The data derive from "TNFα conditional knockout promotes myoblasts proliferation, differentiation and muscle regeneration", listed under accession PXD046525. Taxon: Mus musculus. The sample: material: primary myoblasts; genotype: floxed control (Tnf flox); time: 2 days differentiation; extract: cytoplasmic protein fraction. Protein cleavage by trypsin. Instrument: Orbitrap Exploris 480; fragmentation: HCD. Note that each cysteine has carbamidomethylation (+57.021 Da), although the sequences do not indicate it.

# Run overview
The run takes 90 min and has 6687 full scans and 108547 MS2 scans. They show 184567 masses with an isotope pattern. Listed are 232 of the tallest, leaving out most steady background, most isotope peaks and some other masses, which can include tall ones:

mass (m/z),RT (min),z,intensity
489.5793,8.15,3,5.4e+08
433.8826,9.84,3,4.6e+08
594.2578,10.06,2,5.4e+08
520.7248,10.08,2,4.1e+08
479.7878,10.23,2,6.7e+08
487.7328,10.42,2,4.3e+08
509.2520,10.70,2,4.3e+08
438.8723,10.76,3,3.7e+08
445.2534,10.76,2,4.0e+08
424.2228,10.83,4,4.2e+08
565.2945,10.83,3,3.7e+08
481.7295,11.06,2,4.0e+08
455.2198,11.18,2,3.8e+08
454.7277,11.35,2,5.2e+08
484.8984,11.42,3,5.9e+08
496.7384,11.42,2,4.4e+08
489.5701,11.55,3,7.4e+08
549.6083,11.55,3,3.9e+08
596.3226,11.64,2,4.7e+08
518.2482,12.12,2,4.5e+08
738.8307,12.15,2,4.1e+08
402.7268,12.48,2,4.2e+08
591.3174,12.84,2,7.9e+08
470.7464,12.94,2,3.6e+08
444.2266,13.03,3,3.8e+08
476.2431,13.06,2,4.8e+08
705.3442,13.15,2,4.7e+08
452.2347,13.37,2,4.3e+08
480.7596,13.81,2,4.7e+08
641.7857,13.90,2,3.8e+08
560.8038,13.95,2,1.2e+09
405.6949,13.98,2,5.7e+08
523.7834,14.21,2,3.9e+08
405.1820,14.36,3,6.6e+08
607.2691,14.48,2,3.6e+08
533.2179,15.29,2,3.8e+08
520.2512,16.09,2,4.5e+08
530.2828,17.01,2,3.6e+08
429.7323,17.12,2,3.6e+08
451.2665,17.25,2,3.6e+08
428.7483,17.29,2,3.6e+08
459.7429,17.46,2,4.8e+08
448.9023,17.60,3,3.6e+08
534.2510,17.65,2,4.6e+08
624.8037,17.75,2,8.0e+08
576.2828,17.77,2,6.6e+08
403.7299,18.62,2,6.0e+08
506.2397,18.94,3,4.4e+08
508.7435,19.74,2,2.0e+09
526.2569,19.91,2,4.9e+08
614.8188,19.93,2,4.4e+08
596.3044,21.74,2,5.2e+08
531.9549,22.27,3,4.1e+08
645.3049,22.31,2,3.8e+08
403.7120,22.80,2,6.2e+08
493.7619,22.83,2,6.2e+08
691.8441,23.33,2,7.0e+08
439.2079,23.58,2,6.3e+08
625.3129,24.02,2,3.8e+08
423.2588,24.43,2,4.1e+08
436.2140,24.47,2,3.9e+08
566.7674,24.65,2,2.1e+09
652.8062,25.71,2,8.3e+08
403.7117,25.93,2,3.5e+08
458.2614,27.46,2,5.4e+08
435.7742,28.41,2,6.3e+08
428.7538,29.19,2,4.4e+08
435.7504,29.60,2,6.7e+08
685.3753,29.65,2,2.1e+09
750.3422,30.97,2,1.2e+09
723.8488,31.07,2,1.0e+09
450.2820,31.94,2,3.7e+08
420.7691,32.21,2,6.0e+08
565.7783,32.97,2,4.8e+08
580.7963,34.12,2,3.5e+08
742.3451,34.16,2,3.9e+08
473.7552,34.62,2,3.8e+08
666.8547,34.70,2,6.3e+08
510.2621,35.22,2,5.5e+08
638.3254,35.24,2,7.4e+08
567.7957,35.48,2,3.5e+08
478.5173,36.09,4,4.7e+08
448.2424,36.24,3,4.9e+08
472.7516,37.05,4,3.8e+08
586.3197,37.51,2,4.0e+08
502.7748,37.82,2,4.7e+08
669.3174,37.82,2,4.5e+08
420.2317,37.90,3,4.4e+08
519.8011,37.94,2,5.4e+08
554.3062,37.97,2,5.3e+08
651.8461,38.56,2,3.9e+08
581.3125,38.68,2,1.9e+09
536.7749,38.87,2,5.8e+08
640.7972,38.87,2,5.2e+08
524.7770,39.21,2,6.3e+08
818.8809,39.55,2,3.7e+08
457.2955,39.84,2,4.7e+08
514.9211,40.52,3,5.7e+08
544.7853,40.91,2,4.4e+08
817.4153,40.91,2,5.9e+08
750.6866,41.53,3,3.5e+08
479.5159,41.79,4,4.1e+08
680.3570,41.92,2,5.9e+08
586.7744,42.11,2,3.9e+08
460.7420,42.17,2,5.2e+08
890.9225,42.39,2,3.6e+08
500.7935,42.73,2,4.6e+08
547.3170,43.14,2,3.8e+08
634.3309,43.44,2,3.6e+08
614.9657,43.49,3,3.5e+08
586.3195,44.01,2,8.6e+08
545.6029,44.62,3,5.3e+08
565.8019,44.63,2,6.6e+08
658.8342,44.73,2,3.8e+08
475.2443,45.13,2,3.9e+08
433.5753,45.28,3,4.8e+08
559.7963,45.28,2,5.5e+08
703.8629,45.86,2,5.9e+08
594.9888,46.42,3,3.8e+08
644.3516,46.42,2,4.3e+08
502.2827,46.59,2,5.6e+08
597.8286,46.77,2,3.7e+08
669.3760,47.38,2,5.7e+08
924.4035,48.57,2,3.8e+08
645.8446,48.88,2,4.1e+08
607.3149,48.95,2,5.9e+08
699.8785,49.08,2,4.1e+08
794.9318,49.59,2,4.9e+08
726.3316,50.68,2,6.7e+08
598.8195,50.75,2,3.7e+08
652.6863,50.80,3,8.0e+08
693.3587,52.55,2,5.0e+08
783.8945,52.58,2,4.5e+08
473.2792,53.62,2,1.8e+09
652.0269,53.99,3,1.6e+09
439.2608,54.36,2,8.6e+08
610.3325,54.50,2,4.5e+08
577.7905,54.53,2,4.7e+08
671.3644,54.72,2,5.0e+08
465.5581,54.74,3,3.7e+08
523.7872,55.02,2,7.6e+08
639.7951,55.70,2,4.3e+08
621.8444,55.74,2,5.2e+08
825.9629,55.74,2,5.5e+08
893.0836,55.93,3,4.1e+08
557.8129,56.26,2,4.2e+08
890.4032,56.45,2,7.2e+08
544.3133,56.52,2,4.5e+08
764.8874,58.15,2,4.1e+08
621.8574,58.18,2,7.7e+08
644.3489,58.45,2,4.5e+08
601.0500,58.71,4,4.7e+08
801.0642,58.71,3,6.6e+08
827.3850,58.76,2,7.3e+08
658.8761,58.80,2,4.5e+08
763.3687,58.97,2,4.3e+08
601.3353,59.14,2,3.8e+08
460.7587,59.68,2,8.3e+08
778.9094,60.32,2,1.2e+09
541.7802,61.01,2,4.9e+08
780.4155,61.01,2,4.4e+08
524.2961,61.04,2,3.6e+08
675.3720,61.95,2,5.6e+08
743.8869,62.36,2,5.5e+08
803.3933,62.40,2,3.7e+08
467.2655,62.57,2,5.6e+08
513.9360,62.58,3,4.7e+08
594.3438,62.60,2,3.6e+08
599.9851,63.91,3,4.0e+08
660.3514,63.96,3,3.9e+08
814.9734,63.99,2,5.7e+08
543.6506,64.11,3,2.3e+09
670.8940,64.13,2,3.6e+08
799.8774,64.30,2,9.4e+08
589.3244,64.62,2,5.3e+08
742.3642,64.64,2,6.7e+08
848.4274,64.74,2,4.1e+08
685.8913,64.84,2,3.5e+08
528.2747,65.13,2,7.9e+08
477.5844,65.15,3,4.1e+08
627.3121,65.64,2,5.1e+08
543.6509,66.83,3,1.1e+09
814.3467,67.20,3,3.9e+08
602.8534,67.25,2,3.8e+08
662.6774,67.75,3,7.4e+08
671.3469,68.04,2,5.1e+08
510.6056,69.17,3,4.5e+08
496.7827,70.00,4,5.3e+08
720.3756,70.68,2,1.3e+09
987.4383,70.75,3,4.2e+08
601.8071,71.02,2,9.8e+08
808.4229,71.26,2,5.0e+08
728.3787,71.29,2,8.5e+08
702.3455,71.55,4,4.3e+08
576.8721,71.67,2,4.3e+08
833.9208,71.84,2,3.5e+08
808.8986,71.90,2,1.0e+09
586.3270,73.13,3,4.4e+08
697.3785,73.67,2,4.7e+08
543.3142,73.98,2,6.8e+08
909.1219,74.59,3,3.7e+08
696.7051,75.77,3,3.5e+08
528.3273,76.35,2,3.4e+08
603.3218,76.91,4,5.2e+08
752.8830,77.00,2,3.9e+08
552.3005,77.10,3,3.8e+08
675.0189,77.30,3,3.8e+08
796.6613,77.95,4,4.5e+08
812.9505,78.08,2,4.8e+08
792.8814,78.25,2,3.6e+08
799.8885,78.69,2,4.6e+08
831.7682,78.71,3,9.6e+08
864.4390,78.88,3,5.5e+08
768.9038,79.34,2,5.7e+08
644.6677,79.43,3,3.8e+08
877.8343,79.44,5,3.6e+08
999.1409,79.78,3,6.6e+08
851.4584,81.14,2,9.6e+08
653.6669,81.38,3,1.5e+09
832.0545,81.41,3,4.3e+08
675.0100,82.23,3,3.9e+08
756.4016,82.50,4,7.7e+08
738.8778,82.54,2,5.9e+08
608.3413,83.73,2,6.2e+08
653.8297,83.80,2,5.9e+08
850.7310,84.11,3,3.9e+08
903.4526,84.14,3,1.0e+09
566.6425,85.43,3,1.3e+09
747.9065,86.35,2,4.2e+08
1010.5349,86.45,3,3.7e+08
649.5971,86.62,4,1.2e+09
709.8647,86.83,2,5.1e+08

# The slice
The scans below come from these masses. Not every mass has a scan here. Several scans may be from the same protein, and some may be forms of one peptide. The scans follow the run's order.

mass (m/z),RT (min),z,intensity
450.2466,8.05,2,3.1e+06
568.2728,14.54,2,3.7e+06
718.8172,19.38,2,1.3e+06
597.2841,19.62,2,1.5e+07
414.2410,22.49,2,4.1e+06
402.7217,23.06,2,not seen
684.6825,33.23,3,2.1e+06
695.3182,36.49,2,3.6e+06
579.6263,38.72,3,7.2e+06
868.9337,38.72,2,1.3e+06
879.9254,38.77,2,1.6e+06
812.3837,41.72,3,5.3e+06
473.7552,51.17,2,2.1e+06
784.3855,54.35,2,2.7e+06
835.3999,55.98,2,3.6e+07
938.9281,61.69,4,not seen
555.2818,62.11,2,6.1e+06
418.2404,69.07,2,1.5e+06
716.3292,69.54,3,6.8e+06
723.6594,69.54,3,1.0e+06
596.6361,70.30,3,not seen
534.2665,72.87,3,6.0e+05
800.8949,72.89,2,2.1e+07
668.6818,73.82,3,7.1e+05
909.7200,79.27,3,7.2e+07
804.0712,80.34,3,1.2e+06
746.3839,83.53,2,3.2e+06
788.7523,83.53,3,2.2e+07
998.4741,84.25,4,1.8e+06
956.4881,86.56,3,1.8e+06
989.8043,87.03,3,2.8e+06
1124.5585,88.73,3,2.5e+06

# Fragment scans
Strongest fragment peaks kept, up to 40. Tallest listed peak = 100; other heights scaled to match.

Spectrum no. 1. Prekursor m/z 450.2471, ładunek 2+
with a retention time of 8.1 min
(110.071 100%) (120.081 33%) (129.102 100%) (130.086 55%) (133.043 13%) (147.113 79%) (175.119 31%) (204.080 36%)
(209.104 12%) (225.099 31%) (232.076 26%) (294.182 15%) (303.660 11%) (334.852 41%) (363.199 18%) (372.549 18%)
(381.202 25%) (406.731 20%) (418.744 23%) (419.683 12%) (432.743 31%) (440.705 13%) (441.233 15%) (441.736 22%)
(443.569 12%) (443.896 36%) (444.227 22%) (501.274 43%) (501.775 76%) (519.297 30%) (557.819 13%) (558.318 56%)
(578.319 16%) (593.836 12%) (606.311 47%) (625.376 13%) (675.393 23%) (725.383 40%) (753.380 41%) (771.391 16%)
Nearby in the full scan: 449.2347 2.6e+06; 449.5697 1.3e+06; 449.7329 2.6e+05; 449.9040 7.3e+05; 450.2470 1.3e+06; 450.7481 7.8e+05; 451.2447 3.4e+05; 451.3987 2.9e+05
Interpreted peaks:
110.071 immonium H
120.081 immonium F
129.102 y1-H2O
130.086 y1-NH3
147.113 y1
225.099 b2
294.182 y2
303.660 b6++
381.202 b3
406.731 y7++
441.736 prec-NH3++
519.297 y5
578.319 a6
606.311 b6
675.393 y6
725.383 a7
753.380 b7
Hits:
* SHRPGAFK | confident, 98%
Protein: Myeloid-derived growth factor (Mydgf, Q9CPT4)

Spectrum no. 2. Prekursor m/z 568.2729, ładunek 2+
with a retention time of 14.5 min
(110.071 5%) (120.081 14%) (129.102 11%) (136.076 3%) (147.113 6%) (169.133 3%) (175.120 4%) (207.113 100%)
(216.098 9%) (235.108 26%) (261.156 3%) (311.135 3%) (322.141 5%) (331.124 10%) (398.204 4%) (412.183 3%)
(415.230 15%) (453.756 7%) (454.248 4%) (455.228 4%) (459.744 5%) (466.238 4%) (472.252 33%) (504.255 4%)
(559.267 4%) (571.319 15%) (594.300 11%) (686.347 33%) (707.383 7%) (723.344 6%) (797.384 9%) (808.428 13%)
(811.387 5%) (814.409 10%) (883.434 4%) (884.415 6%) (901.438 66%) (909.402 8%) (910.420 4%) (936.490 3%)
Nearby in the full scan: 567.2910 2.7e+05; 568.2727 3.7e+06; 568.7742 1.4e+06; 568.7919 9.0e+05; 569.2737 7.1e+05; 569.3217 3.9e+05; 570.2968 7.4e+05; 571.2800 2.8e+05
Interpreted peaks:
120.081 immonium F
129.102 y1-H2O
147.113 y1
207.113 a2
216.098 SQ internal
235.108 b2
261.156 y2
322.141 b3
331.124 SQD internal
398.204 y4-NH3
415.230 y4
455.228 y5-NH3
472.252 y5
559.267 prec-H2O++
571.319 y6
686.347 y7
797.384 y8-NH3
814.409 y8
883.434 y9-H2O
884.415 y9-NH3
901.438 y9
Hits:
* SFSQDVGPGNK | confident, 99%
Protein: Myeloid-derived growth factor (Mydgf, Q9CPT4)

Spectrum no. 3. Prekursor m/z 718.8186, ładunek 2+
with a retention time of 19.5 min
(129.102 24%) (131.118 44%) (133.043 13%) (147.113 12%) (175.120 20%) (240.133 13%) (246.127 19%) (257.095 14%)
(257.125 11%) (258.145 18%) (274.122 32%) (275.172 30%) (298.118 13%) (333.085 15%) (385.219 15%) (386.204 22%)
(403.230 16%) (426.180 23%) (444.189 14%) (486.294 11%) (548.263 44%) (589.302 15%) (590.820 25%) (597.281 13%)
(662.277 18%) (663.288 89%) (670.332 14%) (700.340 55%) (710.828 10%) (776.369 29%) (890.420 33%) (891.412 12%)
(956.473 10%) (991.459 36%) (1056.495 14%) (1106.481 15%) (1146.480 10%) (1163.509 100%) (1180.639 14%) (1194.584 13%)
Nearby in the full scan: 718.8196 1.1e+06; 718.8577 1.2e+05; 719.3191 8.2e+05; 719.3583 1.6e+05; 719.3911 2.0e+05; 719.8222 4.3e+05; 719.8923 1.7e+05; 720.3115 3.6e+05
Interpreted peaks:
133.043 immonium C(cam)
175.120 y1
246.127 a2
274.122 b2
333.085 CGD internal
548.263 y4
662.277 y11++
663.288 y5
776.369 y6
890.420 y7
991.459 y8
1106.481 y9
1146.480 y10-NH3
1163.509 y10
Hits:
* LCGDTNLN[Deamidated]NMQR | fairly confident, 95%
Protein: Importin-5 (Ipo5, Q8BKC5)

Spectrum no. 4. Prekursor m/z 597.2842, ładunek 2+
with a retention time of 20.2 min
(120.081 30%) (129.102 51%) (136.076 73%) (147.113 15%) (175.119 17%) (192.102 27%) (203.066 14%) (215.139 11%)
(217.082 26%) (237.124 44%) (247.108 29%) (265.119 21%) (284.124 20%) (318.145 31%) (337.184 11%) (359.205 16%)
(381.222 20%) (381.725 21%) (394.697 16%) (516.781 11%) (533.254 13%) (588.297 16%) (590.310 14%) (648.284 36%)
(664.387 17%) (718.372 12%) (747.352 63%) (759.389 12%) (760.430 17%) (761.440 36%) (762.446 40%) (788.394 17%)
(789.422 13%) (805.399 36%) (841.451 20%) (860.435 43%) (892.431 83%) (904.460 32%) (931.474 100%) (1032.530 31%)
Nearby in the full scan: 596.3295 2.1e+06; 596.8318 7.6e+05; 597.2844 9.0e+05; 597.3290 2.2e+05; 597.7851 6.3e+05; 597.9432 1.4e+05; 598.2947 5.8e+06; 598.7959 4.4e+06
Interpreted peaks:
175.119 y1
203.066 b2
284.124 b3-H2O
590.310 y5
718.372 y6
805.399 y7
892.431 y8
Hits:
* DSVSSQNMGLR | confident, 99%
Protein: Importin-5 (Ipo5, Q8BKC5)

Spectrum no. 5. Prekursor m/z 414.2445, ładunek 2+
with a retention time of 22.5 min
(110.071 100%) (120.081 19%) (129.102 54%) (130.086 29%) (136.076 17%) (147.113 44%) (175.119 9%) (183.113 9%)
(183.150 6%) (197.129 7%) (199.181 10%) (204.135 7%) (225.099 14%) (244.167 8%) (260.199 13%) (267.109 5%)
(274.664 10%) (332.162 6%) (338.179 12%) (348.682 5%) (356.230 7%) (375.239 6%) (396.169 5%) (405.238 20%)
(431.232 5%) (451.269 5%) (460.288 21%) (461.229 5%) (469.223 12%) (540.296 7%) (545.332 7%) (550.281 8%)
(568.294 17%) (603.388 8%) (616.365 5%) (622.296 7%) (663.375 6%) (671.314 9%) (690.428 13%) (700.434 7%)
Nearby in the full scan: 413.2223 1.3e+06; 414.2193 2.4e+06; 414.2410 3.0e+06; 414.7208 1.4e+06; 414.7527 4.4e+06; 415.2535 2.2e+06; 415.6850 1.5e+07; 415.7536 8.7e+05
Interpreted peaks:
110.071 immonium H
129.102 y1-H2O
130.086 y1-NH3
147.113 y1
225.099 b2
260.199 y2
332.162 SIM internal
338.179 b3
405.238 prec-H2O++
431.232 SIMV internal
469.223 b4
540.296 a5
550.281 b5-H2O
568.294 b5
603.388 y5
663.375 b6-H2O
690.428 y6
Hits:
* HSIMVLK | confident, 99%
Protein: Importin-5 (Ipo5, Q8BKC5)

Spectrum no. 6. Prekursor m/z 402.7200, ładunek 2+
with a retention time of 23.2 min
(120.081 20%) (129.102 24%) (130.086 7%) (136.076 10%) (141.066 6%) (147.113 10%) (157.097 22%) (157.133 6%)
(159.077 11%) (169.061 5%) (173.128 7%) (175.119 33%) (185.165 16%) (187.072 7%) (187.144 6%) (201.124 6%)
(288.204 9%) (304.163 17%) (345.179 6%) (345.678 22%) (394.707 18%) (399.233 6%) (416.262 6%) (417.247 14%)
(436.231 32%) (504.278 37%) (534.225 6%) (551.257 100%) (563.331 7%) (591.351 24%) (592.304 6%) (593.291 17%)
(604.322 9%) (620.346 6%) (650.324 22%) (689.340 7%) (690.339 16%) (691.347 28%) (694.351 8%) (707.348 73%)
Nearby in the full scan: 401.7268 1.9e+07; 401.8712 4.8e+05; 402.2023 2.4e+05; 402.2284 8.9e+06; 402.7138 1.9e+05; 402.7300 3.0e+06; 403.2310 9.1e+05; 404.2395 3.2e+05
Interpreted peaks:
159.077 a2
169.061 b2-H2O
175.119 y1
187.072 b2
288.204 y2
399.233 y3-H2O
417.247 y3
504.278 y4
Hits:
* ADISEIR with an M+1 precursor | fairly confident, 85%
* something unlisted | doubtful, 15%

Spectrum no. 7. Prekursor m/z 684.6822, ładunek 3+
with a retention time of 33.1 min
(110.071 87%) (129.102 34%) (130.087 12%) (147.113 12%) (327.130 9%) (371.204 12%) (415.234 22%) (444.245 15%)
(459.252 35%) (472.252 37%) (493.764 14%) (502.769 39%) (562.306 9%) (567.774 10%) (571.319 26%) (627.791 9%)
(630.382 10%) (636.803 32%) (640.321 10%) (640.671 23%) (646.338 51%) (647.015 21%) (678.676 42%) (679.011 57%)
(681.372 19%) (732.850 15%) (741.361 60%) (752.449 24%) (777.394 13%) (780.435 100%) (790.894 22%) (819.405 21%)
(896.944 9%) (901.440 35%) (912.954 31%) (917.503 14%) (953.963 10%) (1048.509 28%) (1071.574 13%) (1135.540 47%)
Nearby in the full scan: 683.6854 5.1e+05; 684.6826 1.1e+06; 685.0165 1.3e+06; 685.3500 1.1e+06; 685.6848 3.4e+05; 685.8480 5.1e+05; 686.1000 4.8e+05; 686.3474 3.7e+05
Relative to scan 2, the neutral mass is about 916.49 Da heavier. Recurring here: scan 2's y1, y4, y5, y6 and y9.
Interpreted peaks:
110.071 immonium H
129.102 y1-H2O
130.087 y1-NH3
147.113 y1
371.204 b3
415.234 y4
459.252 b9++
472.252 y5
493.764 b10-H2O++
502.769 b10++
571.319 y6
627.791 y12-H2O++
636.803 y12++
646.338 y19+++
678.676 prec-H2O+++
679.011 prec-NH3+++
681.372 b7
732.850 b14-NH3++
741.361 b14++
780.435 b8
790.894 b15++
819.405 b16++
901.440 y9
917.503 b9
1048.509 y10
1135.540 y11
Hits:
* DVRPGGVVHSFSQDVGPGNK | confident, 99%
Protein: Myeloid-derived growth factor (Mydgf, Q9CPT4)

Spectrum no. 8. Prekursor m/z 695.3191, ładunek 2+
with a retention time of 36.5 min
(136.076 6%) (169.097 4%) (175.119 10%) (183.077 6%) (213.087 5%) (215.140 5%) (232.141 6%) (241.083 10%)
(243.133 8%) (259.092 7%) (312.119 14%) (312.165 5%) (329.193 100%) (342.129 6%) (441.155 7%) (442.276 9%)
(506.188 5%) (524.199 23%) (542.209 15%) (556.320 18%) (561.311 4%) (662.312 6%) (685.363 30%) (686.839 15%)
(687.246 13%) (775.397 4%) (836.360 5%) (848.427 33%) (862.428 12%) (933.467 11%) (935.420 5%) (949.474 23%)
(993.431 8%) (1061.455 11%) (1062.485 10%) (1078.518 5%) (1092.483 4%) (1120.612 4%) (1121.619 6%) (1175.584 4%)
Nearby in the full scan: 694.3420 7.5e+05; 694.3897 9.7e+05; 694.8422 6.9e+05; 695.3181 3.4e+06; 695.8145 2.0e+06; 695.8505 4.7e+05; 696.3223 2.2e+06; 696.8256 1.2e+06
Interpreted peaks:
136.076 immonium Y
175.119 y1
183.077 b2
232.141 y2
241.083 EE-H2O internal
259.092 EE internal
312.119 b3
312.165 y3-NH3
329.193 y3
442.276 y4
524.199 b5-H2O
542.209 b5
556.320 y5
685.363 y6
848.427 y7
949.474 y8
1078.518 y9
Hits:
* [Gln->pyro-Glu]-QAEETYENIPGR | confident, 99%
Protein: Importin-5 (Ipo5, Q8BKC5)
Likely co-fragmented peptide: QSLEASLAETEGR [z=2] - y6 662.312, y7 775.397, y8 862.428, y9 933.467, y11 1175.584

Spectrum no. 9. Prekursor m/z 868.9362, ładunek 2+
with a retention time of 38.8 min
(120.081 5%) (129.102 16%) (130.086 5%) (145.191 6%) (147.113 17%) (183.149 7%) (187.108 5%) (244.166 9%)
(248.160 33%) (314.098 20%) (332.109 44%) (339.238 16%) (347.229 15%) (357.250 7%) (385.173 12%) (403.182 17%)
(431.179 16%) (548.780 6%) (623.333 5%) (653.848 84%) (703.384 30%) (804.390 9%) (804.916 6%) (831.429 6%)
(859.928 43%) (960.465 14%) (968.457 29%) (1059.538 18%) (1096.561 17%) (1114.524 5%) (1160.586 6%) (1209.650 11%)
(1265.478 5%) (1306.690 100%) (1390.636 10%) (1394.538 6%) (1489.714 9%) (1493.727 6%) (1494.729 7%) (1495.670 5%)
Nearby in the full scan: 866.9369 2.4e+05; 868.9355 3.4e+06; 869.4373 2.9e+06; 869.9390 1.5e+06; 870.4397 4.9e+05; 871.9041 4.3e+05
Interpreted peaks:
120.081 immonium F
129.102 y1-H2O
130.086 y1-NH3
147.113 y1
248.160 y2
314.098 b3-H2O
332.109 b3
339.238 PLK internal
347.229 y3
403.182 a4
431.179 b4
548.780 y9++
653.848 y11++
703.384 y12++
859.928 prec-H2O++
968.457 y8
1096.561 y9
1114.524 b10
1306.690 y11
1390.636 b12
1489.714 b13
Hits:
* ESDVPLKSEEFEVTK | confident, 99%
Protein: Myeloid-derived growth factor (Mydgf, Q9CPT4)

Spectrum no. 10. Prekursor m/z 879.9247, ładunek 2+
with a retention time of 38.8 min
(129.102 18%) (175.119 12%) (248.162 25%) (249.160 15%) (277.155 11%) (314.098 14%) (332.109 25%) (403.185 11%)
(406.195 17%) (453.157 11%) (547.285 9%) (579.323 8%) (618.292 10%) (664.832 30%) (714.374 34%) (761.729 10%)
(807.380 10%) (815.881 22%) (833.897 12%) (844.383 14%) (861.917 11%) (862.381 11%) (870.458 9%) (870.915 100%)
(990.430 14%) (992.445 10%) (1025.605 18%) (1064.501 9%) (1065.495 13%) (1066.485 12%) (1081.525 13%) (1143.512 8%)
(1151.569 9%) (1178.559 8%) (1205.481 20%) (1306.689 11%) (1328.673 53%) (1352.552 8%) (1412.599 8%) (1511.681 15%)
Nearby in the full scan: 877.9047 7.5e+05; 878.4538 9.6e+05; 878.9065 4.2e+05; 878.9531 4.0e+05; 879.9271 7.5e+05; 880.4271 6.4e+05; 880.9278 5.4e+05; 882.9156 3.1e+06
Interpreted peaks:
129.102 y1-H2O
248.162 y2
314.098 b3-H2O
332.109 b3
664.832 y11++
714.374 y12++
870.915 prec-H2O++
990.430 y8
1328.673 y11
1412.599 b12
1511.681 b13
Hits:
* ESDVPLKSEEFEVTK plus a sodium ion in place of a proton (+21.982 Da), site not determined | tentative, 40%
* something unlisted | tentative, 60%
Protein: Myeloid-derived growth factor (Mydgf, Q9CPT4), if the peptide is right

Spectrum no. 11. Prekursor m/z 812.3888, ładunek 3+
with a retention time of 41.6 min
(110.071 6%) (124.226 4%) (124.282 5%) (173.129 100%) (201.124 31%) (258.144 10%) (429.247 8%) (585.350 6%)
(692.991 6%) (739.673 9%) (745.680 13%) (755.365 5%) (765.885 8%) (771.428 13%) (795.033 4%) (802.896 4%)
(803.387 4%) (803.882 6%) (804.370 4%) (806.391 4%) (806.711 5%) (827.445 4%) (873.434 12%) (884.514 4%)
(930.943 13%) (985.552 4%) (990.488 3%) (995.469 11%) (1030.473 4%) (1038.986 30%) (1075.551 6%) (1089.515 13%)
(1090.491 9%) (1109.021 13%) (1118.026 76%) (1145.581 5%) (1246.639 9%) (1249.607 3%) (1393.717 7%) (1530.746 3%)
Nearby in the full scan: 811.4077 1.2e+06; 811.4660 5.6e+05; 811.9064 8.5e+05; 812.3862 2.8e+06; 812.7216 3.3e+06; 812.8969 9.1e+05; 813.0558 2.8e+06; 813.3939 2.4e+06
Interpreted peaks:
110.071 immonium H
173.129 a2
201.124 b2
258.144 b3
429.247 y4
585.350 y5
745.680 y19+++
765.885 y12++
771.428 y6
806.391 prec-H2O+++
806.711 prec-NH3+++
873.434 y14++
884.514 y7
930.943 y15++
985.552 y8
995.469 y16++
1030.473 y17-NH3++
1038.986 y17++
1089.515 y18++
1109.021 y19-H2O++
1118.026 y19++
1145.581 y9
1246.639 y10
1393.717 y11
1530.746 y12
Hits:
* SLGTSEDSQHFTCTIWRPQGK | confident, 99%
Protein: Myeloid-derived growth factor (Mydgf, Q9CPT4)

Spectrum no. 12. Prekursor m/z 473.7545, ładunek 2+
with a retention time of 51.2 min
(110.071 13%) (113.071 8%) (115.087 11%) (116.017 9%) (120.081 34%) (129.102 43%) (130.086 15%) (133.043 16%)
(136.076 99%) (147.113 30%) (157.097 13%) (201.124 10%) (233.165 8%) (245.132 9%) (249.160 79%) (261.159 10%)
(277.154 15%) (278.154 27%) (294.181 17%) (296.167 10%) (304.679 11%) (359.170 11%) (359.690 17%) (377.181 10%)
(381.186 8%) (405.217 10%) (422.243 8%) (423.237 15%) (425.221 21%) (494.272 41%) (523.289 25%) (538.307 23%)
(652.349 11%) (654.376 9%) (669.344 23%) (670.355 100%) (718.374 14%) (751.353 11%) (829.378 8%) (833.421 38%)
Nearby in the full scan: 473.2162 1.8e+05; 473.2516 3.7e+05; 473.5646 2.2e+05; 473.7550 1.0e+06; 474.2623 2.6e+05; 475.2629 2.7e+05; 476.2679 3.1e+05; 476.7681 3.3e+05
Interpreted peaks:
120.081 immonium F
129.102 y1-H2O
130.086 y1-NH3
136.076 immonium Y
147.113 y1
249.160 a2
277.154 b2
294.181 y2
359.170 FTQ-H2O internal
377.181 FTQ internal
405.217 y3-NH3
422.243 y3
523.289 y4
652.349 y5-H2O
670.355 y5
833.421 y6
Hits:
* LYFTQFK | confident, 99%
Protein: Myeloid-derived growth factor (Mydgf, Q9CPT4)

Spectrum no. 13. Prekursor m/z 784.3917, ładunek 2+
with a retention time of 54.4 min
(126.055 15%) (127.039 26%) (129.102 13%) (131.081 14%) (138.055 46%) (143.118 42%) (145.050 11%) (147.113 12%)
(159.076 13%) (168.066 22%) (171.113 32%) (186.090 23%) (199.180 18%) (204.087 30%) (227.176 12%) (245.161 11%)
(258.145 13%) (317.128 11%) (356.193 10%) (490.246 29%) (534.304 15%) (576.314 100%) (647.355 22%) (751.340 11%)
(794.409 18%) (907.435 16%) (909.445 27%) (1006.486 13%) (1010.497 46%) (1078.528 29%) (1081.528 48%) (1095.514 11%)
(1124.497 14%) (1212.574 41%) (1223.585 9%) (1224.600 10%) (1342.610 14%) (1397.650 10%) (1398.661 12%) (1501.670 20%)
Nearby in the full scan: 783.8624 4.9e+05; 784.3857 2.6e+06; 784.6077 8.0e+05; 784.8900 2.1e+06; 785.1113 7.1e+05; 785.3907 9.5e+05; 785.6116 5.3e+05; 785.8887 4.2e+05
Interpreted peaks:
129.102 y1-H2O
143.118 a2
147.113 y1
171.113 b2
258.145 y2-NH3
317.128 GQM internal
356.193 b4
576.314 y5
647.355 y6
909.445 y8
1010.497 y9
1081.528 y10
1212.574 y11
1397.650 y13
1398.661 y13 M+1
Hits:
* AVGQMATDFAPGFQK | fairly confident, 90%
Protein: Importin-5 (Ipo5, Q8BKC5)

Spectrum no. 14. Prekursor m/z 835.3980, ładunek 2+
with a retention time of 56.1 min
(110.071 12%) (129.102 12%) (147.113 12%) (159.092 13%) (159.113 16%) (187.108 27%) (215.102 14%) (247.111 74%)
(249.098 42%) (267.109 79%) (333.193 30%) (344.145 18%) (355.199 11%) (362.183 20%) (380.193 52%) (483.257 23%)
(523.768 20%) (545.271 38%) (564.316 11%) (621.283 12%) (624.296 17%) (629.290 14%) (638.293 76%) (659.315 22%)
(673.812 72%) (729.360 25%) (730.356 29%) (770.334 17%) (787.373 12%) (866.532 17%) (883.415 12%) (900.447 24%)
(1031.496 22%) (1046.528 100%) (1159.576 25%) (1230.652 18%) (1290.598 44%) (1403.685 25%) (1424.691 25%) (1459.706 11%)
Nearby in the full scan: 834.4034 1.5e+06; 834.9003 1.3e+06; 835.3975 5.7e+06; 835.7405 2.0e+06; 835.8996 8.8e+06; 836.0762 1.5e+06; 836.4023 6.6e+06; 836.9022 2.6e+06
Interpreted peaks:
110.071 immonium H
129.102 y1-H2O
147.113 y1
159.092 immonium W
249.098 b2-H2O
267.109 b2
333.193 y2
362.183 b3-H2O
380.193 b3
545.271 y4
621.283 b5-H2O
659.315 y5
770.334 b6
787.373 y6
883.415 b7
1031.496 y8
1290.598 y10
1403.685 y11
Hits:
* EHIMQMLQNPDWK | confident, 99%
Protein: Importin-5 (Ipo5, Q8BKC5)

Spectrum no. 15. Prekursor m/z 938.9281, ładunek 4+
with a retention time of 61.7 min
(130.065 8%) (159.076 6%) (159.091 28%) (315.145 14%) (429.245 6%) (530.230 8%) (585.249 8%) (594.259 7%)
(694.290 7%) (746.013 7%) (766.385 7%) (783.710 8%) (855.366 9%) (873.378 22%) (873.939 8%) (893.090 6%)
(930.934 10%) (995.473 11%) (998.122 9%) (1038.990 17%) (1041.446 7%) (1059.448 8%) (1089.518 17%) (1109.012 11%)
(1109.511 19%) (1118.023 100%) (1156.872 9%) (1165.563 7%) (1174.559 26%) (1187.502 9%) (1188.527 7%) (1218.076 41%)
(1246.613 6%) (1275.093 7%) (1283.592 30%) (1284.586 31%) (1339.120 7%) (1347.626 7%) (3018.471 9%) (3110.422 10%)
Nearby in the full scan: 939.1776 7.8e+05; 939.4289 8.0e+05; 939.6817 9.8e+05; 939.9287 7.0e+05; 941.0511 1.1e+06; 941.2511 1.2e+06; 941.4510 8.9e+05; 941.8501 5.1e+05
Compared with scan 11, this peptide measures about 1317.54 Da heavier. The peaks in common include scan 11's y4, y10, y15++, y16++, y17++, y18++ and y19++.
Interpreted peaks:
159.076 b2
159.091 immonium W
315.145 QW internal
429.245 y4
855.366 b9-H2O
873.378 b9
930.934 y15++
995.473 y16++
1038.990 y17++
1041.446 b10-H2O
1059.448 b10
1089.518 y18++
1109.012 y19-H2O++
1109.511 y19-NH3++
1118.023 y19++
1165.563 y20-H2O++
1174.559 y20++
1187.502 b11
1218.076 y21++
1246.613 y10
1275.093 y22-NH3++
1283.592 y22++
1339.120 y23-NH3++
1347.626 y23++
Hits:
* ASQGGTNEQWQMSLGTSEDSQHFTCTIWRPQGK | fairly confident, 90%
Protein: Myeloid-derived growth factor (Mydgf, Q9CPT4)

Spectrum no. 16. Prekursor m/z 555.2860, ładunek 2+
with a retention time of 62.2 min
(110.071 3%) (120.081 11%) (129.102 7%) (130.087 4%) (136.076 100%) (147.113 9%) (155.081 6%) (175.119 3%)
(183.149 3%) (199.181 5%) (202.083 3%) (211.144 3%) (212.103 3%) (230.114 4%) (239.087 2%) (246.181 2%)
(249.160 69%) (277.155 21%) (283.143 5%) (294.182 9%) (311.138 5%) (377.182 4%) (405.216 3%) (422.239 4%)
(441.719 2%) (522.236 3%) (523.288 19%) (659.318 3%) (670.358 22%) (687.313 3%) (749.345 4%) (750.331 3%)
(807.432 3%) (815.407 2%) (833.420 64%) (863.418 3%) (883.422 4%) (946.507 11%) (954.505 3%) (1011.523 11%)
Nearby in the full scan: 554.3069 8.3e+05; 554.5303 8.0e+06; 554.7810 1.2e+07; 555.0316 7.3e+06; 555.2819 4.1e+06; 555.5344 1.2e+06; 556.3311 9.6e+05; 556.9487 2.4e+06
Relative to scan 12, the neutral mass is about 163.06 Da heavier. Shared peaks include scan 12's y1, y2, y3, y4, y5 and y6.
Interpreted peaks:
120.081 immonium F
129.102 y1-H2O
130.087 y1-NH3
136.076 immonium Y
147.113 y1
212.103 TQ-H2O internal
230.114 TQ internal
249.160 a2
277.155 b2
283.143 YF-CO internal
294.182 y2
311.138 YF internal
377.182 FTQ internal
405.216 y3-NH3
422.239 y3
523.288 y4
670.358 y5
815.407 y6-H2O
833.420 y6
946.507 y7
Hits:
* YLYFTQFK | confident, 99%
Protein: Myeloid-derived growth factor (Mydgf, Q9CPT4)

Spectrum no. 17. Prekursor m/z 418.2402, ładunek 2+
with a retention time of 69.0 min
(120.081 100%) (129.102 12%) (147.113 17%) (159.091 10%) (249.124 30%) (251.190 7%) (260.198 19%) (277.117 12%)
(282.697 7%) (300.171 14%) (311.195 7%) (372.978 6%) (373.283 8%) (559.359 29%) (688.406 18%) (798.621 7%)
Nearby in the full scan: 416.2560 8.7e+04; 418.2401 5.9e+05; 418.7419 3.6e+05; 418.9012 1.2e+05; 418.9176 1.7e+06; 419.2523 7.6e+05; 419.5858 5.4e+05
Interpreted peaks:
120.081 immonium F
129.102 y1-H2O
147.113 y1
249.124 a2
260.198 y2
277.117 b2
559.359 y5
688.406 y6
Hits:
* FEKNGIK | fairly confident, 90%
Protein: Uricase (Uox, P25688)

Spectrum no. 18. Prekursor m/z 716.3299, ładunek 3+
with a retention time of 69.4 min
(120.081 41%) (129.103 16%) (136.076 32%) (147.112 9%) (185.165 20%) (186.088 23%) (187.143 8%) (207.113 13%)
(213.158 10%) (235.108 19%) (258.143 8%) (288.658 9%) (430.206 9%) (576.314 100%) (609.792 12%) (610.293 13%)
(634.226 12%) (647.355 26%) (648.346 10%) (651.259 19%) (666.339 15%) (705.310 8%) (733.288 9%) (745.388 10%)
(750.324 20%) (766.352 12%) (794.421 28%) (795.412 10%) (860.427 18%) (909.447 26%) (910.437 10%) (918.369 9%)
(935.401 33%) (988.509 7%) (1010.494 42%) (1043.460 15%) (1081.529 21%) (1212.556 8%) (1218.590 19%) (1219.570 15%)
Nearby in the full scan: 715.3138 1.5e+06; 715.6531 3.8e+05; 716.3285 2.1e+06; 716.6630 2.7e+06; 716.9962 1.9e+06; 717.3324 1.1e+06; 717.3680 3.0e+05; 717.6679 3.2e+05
Against scan 13, this peptide measures about 579.20 Da heavier. The peaks in common include that scan's y1, y5, y6, y8, y9 and y10. Moved by the same mass: that scan's b2 to 750.324 (b7 here), b4 to 935.401 (b9 here).
Interpreted peaks:
120.081 immonium F
129.103 y1-H2O
136.076 immonium Y
147.112 y1
186.088 NA internal
207.113 a2
235.108 b2
258.143 y2-NH3
288.658 y5++
430.206 PGFQ internal
576.314 y5
634.226 b6-NH3
647.355 y6
651.259 b6
750.324 b7
794.421 y7
909.447 y8
918.369 b9-NH3
935.401 b9
1010.494 y9
1081.529 y10
Hits:
* YAACNAVGQMATDFAPGFQK | confident, 99%
Protein: Importin-5 (Ipo5, Q8BKC5)

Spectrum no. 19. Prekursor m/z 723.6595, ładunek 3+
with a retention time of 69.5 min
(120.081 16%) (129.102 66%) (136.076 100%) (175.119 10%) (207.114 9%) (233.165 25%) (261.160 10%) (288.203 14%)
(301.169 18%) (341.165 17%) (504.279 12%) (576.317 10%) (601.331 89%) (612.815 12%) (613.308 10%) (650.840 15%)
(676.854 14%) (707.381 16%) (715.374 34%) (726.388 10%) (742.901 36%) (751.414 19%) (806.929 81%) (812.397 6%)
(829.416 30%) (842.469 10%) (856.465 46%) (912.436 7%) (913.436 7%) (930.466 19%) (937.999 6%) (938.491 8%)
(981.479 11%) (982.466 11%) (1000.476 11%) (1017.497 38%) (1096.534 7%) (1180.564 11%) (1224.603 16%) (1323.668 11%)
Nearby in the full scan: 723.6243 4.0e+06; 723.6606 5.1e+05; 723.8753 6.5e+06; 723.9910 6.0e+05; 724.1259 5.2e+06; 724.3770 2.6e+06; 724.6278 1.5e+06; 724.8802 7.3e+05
Interpreted peaks:
120.081 immonium F
129.102 y1-H2O
136.076 immonium Y
207.114 a2
576.317 y5
913.436 y8-H2O
Hits:
* YAACNAVGQMATDFAPGFQK, carrying a sodium ion in place of a proton (+21.982 Da) at an undetermined site | tentative, 40%
* something unlisted | tentative, 60%
Protein: Importin-5 (Ipo5, Q8BKC5), if the peptide is right

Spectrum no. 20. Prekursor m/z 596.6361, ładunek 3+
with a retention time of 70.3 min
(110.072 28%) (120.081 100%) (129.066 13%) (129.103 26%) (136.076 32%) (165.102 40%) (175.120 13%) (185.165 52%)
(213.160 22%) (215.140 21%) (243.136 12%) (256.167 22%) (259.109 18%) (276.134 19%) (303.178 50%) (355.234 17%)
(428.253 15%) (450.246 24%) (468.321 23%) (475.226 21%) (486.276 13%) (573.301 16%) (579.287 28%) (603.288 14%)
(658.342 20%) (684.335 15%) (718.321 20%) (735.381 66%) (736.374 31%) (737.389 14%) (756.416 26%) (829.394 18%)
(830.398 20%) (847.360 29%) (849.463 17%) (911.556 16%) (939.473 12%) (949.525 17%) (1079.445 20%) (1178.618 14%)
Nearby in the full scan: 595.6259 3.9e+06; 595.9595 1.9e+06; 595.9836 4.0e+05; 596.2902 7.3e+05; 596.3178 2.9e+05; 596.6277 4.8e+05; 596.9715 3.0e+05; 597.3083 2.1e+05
Interpreted peaks:
175.120 y1
185.165 a2
213.160 b2
256.167 IAA internal
303.178 y2
355.234 b4
468.321 b5
475.226 y4
603.288 y5
718.321 y6
847.360 y7
1079.445 y9
Hits:
* VIAALLQTMEDQGN[Deamidated]QR | confident, 98%
Protein: Importin-5 (Ipo5, Q8BKC5)

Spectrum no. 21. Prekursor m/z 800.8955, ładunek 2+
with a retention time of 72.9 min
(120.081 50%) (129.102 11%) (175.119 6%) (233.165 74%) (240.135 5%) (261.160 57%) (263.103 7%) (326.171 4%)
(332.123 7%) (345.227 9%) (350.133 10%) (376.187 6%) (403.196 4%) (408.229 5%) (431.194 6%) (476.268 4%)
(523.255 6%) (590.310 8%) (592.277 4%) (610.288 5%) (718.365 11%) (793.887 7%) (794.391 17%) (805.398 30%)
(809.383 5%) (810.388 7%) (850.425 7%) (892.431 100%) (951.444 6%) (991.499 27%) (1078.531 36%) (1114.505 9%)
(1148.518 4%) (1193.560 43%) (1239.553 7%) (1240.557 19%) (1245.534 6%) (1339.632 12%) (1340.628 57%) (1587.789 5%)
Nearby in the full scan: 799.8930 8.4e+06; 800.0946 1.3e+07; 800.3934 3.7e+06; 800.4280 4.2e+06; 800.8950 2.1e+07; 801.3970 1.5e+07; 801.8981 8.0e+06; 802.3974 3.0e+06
Relative to scan 4, the neutral mass is about 407.22 Da heavier. Recurring here: scan 4's y1, y5, y6, y7 and y8. Moved by the same mass: that scan's b2 to 610.288 (b5 here).
Interpreted peaks:
120.081 immonium F
175.119 y1
233.165 a2
261.160 b2
263.103 FD internal
332.123 FDS-H2O internal
345.227 y3
350.133 FDS internal
376.187 LFD internal
408.229 b3
476.268 y4
523.255 b4
590.310 y5
592.277 b5-H2O
610.288 b5
718.365 y6
805.398 y7
892.431 y8
991.499 y9
1078.531 y10
1193.560 y11
1340.628 y12
Hits:
* FLFDSVSSQNMGLR | confident, 99%
Protein: Importin-5 (Ipo5, Q8BKC5)

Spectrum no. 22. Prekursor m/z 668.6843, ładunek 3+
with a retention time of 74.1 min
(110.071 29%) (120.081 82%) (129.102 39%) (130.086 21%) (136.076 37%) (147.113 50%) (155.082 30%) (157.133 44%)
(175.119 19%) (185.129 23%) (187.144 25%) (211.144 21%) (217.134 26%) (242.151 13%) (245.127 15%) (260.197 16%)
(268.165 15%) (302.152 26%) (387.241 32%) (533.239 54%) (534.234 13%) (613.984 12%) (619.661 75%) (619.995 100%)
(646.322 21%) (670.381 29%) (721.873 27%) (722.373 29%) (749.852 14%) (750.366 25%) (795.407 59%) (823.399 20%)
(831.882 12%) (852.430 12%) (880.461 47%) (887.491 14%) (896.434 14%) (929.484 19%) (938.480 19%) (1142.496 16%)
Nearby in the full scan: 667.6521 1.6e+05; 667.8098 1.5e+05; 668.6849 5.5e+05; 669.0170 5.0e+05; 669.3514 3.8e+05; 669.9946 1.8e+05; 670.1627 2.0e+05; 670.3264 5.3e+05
Interpreted peaks:
110.071 immonium H
120.081 immonium F
129.102 y1-H2O
130.086 y1-NH3
136.076 immonium Y
147.113 y1
155.082 PG internal
217.134 a2
245.127 b2
260.197 y2
268.165 PGI internal
302.152 b3
619.661 y16+++
619.995 y16+++ M+1
721.873 y12++
722.373 y12++ M+1
795.407 y13++
823.399 b14++
880.461 y15++
887.491 y7
929.484 b16++
Hits:
* FPGIFGNQQQHYLDVIK | confident, 99%
Protein: Importin-5 (Ipo5, Q8BKC5)

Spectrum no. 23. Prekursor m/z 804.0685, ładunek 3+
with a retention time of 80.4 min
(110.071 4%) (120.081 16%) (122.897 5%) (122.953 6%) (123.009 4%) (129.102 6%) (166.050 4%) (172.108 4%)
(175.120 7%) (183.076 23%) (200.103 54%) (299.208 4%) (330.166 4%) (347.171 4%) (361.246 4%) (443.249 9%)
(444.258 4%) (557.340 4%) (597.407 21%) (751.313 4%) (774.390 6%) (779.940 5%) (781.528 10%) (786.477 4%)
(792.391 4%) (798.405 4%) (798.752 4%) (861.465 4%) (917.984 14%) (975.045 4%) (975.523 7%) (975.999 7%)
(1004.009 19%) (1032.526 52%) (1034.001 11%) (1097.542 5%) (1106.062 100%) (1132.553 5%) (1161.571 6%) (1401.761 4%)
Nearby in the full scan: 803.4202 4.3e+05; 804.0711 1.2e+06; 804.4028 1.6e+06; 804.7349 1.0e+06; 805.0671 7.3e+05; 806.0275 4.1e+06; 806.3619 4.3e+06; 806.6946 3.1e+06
Interpreted peaks:
120.081 immonium F
172.108 a2
175.120 y1
183.076 b2-NH3
200.103 b2
299.208 y5++
347.171 b3
597.407 y5
781.528 y7
798.405 prec-NH3+++
917.984 y15++
1004.009 y17++
1032.526 y18++
1097.542 y19-NH3++
1106.062 y19++
1161.571 y20-NH3++
1401.761 y12
Hits:
* AQFGGDNYRPFCTDALPLLVR | fairly confident, 90%
Protein: Importin-5 (Ipo5, Q8BKC5)

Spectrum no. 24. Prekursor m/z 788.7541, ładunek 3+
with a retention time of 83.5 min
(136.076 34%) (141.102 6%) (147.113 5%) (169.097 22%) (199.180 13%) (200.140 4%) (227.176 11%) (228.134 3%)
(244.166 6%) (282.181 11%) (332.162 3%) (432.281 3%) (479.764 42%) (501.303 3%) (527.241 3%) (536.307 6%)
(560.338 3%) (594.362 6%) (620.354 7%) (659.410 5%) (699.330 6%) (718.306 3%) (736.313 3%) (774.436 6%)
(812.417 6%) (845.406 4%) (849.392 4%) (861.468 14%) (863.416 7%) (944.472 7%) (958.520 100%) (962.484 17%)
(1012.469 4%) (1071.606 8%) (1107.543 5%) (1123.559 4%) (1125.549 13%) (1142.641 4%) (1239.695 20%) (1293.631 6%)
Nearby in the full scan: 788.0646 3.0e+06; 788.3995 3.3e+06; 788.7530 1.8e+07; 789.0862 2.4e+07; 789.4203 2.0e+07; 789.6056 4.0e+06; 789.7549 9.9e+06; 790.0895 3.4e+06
Interpreted peaks:
136.076 immonium Y
141.102 PA-CO internal
147.113 y1
169.097 PA internal
199.180 a2
200.140 VQ-CO internal
227.176 b2
228.134 VQ internal
282.181 PAL internal
332.162 YPA internal
432.281 y4
479.764 y9++
536.307 y10++
560.338 y5
620.354 y12++
659.410 y6
774.436 y7
845.406 b8-H2O
861.468 y8
863.416 b8
944.472 b9-H2O
958.520 y9
962.484 b9
1071.606 y10
1107.543 b10-H2O
1125.549 b10
1142.641 y11
1239.695 y12
1293.631 b12
Hits:
* LLSSAFDEVYPALPSDVQTAIK | confident, 99%
Protein: Importin-5 (Ipo5, Q8BKC5)

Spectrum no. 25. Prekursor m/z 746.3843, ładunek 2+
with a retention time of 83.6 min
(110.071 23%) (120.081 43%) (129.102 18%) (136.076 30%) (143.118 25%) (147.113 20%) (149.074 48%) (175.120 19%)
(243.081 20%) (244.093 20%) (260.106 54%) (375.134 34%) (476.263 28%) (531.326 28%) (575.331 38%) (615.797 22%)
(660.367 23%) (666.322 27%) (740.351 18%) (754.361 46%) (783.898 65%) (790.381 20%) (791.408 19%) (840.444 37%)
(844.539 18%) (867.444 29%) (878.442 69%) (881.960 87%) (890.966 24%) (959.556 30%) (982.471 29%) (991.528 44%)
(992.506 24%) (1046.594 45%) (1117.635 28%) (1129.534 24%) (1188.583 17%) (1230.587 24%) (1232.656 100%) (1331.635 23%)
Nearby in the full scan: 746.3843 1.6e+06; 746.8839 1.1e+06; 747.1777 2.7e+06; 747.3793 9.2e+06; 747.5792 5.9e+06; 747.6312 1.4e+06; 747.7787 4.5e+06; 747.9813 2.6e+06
Interpreted peaks:
129.102 y1-H2O
147.113 y1
243.081 b2-NH3
260.106 b2
375.134 b3
844.539 y7
959.556 y8
1046.594 y9
1117.635 y10
1232.656 y11
Hits:
* MQDASDVMQLLLK | confident, 99%
Protein: Importin-5 (Ipo5, Q8BKC5)

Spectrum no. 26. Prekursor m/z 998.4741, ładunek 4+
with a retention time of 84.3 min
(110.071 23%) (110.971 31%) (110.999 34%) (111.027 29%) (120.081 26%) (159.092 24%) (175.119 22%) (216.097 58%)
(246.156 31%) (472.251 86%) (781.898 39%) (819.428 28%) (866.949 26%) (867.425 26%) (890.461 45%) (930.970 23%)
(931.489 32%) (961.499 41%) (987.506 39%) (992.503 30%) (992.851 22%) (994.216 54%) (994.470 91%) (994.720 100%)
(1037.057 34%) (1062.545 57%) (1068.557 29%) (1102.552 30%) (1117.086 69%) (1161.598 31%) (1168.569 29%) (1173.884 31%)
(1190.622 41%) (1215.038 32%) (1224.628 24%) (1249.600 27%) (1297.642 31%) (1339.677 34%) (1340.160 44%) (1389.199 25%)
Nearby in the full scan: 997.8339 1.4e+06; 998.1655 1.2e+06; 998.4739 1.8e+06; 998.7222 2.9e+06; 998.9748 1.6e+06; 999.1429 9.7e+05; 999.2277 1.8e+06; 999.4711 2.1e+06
Interpreted peaks:
110.071 immonium H
120.081 immonium F
159.092 immonium W
175.119 y1
246.156 y2
472.251 y4
781.898 b13++
866.949 b15++
867.425 b8-NH3
930.970 b16++
987.506 b17++
994.216 prec-NH3++++
994.470 prec-NH3++++ M+1
994.720 prec-NH3++++ M+2
1037.057 b18++
1117.086 b19++
1173.884 b29+++
1215.038 y20++
Hits:
* GRPEIPSFWLNHQGIQIVCETLTECWDHDPEAR | fairly confident, 90%
Protein: TGF-beta receptor type-2 (Tgfbr2, Q62312)

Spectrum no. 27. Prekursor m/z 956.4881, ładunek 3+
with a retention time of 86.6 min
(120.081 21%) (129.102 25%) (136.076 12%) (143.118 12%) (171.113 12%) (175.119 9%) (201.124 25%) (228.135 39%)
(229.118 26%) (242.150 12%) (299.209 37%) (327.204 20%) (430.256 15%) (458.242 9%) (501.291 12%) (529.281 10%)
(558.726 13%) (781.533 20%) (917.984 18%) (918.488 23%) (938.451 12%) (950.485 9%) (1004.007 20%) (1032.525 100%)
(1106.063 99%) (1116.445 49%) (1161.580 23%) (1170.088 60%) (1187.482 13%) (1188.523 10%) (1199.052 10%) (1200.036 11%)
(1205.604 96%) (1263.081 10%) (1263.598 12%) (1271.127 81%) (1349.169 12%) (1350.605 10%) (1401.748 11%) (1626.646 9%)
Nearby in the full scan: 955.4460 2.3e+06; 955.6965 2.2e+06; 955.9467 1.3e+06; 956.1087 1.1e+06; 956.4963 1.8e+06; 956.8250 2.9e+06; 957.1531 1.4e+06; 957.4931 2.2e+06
Compared with scan 23, the neutral mass is about 457.26 Da heavier. Shared peaks include that scan's y1, y5++, y7, y12, y15++, y17++, y18++ and y19++.
Interpreted peaks:
120.081 immonium F
136.076 immonium Y
143.118 a2
171.113 b2
175.119 y1
228.135 b3
299.209 y5++
327.204 b4
458.242 b5
529.281 b6
781.533 y7
917.984 y15++
918.488 y15++ M+1
950.485 prec-H2O+++
1004.007 y17++
1032.525 y18++
1106.063 y19++
1161.580 y20-NH3++
1170.088 y20++
1205.604 y21++
1271.127 y22++
1349.169 y24++
1401.748 y12
Hits:
* GLGVMAQFGGDNYRPFCTDALPLLVR | confident, 99%
Protein: Importin-5 (Ipo5, Q8BKC5)

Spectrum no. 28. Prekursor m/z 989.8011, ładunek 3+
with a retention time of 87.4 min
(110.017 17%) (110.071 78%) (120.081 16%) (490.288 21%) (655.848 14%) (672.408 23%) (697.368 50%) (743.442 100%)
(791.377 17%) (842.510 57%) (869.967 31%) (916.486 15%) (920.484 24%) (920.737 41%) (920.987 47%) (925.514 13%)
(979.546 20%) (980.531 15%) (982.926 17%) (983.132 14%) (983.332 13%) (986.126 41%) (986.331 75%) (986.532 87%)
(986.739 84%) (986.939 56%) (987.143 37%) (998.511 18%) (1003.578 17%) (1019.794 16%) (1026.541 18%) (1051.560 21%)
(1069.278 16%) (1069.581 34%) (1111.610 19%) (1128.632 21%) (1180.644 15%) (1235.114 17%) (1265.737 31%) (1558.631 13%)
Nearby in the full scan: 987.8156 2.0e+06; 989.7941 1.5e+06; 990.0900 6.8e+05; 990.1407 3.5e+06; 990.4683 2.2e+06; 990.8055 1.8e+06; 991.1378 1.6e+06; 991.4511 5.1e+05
Interpreted peaks: -
Hits: none found

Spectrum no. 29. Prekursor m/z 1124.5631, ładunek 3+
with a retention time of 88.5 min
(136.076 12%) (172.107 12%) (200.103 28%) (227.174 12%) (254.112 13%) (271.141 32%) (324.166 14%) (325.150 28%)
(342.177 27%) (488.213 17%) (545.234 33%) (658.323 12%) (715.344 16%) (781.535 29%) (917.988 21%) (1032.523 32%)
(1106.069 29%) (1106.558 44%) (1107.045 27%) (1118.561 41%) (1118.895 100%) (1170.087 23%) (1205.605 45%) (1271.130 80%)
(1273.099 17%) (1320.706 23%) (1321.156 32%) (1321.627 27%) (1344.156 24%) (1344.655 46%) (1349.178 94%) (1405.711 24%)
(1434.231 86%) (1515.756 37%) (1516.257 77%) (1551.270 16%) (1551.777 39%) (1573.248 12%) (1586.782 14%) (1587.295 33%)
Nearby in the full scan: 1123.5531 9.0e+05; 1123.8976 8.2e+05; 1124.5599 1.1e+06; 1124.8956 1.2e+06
Compared with scan 27, this peptide measures about 504.22 Da heavier. The peaks in common include that scan's y7, y15++, y18++, y19++, y20++, y21++, y22++ and y24++.
Interpreted peaks:
136.076 immonium Y
172.107 a2
200.103 b2
227.174 LL internal
254.112 b3-NH3
271.141 b3
324.166 b4-H2O
325.150 b4-NH3
342.177 b4
488.213 b5-NH3
545.234 b6-NH3
658.323 b7-NH3
715.344 b8-NH3
781.535 y7
917.988 y15++
1032.523 y18++
1106.069 y19++
1118.561 prec-H2O+++
1118.895 prec-NH3+++
1170.087 y20++
1205.605 y21++
1271.130 y22++
1349.178 y24++
1405.711 y25++
1434.231 y26++
1515.756 y27++
1516.257 y27++ M+1
1551.270 y28++
1551.777 y28++ M+1
1586.782 y29++
1587.295 y29++ M+1
Hits:
* QAAAYGLGVMAQFGGDNYRPFCTDALPLLVR | fairly confident, 90%
Protein: Importin-5 (Ipo5, Q8BKC5)

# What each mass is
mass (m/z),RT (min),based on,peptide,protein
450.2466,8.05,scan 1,SHRPGAFK,Mydgf
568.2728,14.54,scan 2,SFSQDVGPGNK,Mydgf
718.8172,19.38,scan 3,LCGDTNLN[Deamidated]NMQR,Ipo5
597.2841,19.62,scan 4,DSVSSQNMGLR,Ipo5
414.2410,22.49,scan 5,HSIMVLK,Ipo5
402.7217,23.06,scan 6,ADISEIR with an M+1 precursor,-
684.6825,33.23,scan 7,DVRPGGVVHSFSQDVGPGNK,Mydgf
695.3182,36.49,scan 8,[Gln->pyro-Glu]-QAEETYENIPGR,Ipo5
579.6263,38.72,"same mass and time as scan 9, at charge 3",ESDVPLKSEEFEVTK,Mydgf
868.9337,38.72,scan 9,ESDVPLKSEEFEVTK,Mydgf
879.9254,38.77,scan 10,"ESDVPLKSEEFEVTK, carrying a sodium ion in place of a proton (+21.982 Da) at an undetermined site (only a guess)","Mydgf, if the peptide is right"
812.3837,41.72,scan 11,SLGTSEDSQHFTCTIWRPQGK,Mydgf
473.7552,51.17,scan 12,LYFTQFK,Mydgf
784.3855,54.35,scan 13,AVGQMATDFAPGFQK,Ipo5
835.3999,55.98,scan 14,EHIMQMLQNPDWK,Ipo5
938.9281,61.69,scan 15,ASQGGTNEQWQMSLGTSEDSQHFTCTIWRPQGK,Mydgf
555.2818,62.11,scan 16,YLYFTQFK,Mydgf
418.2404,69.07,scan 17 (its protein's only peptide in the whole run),FEKNGIK,Uox (rests on one peptide)
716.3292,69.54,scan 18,YAACNAVGQMATDFAPGFQK,Ipo5
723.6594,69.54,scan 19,YAACNAVGQMATDFAPGFQK with a sodium ion in place of a proton (+21.982 Da); the site is not settled (only a guess),"Ipo5, if the peptide is right"
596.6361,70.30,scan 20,VIAALLQTMEDQGN[Deamidated]QR,Ipo5
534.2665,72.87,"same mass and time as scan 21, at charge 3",FLFDSVSSQNMGLR,Ipo5
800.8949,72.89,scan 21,FLFDSVSSQNMGLR,Ipo5
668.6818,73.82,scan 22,FPGIFGNQQQHYLDVIK,Ipo5
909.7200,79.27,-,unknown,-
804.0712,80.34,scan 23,AQFGGDNYRPFCTDALPLLVR,Ipo5
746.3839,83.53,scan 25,MQDASDVMQLLLK,Ipo5
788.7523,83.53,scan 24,LLSSAFDEVYPALPSDVQTAIK,Ipo5
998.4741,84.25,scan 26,GRPEIPSFWLNHQGIQIVCETLTECWDHDPEAR,Tgfbr2
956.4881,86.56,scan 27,GLGVMAQFGGDNYRPFCTDALPLLVR,Ipo5
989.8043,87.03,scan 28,unknown,-
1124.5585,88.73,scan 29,QAAAYGLGVMAQFGGDNYRPFCTDALPLLVR,Ipo5

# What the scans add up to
- Scans 1, 2, 7, 9, 11, 12, 15 and 16: 8 peptides of Myeloid-derived growth factor (Mydgf, Q9CPT4). These scans cover residues 34-53, 61-93, 95-102, 124-138 and 142-149 of its 166 residues. Scan 10 may belong here too.
- Scans 3, 4, 5, 8, 13, 14, 18, 20, 21, 22, 23, 24, 25, 27 and 29: 15 peptides of Importin-5 (Ipo5, Q8BKC5). These scans cover residues 28-39, 69-90, 135-148, 158-174, 265-276, 361-373, 417-436, 442-457, 490-496, 574-586 and 923-953 of its 1097 residues. Scan 19 may belong here too.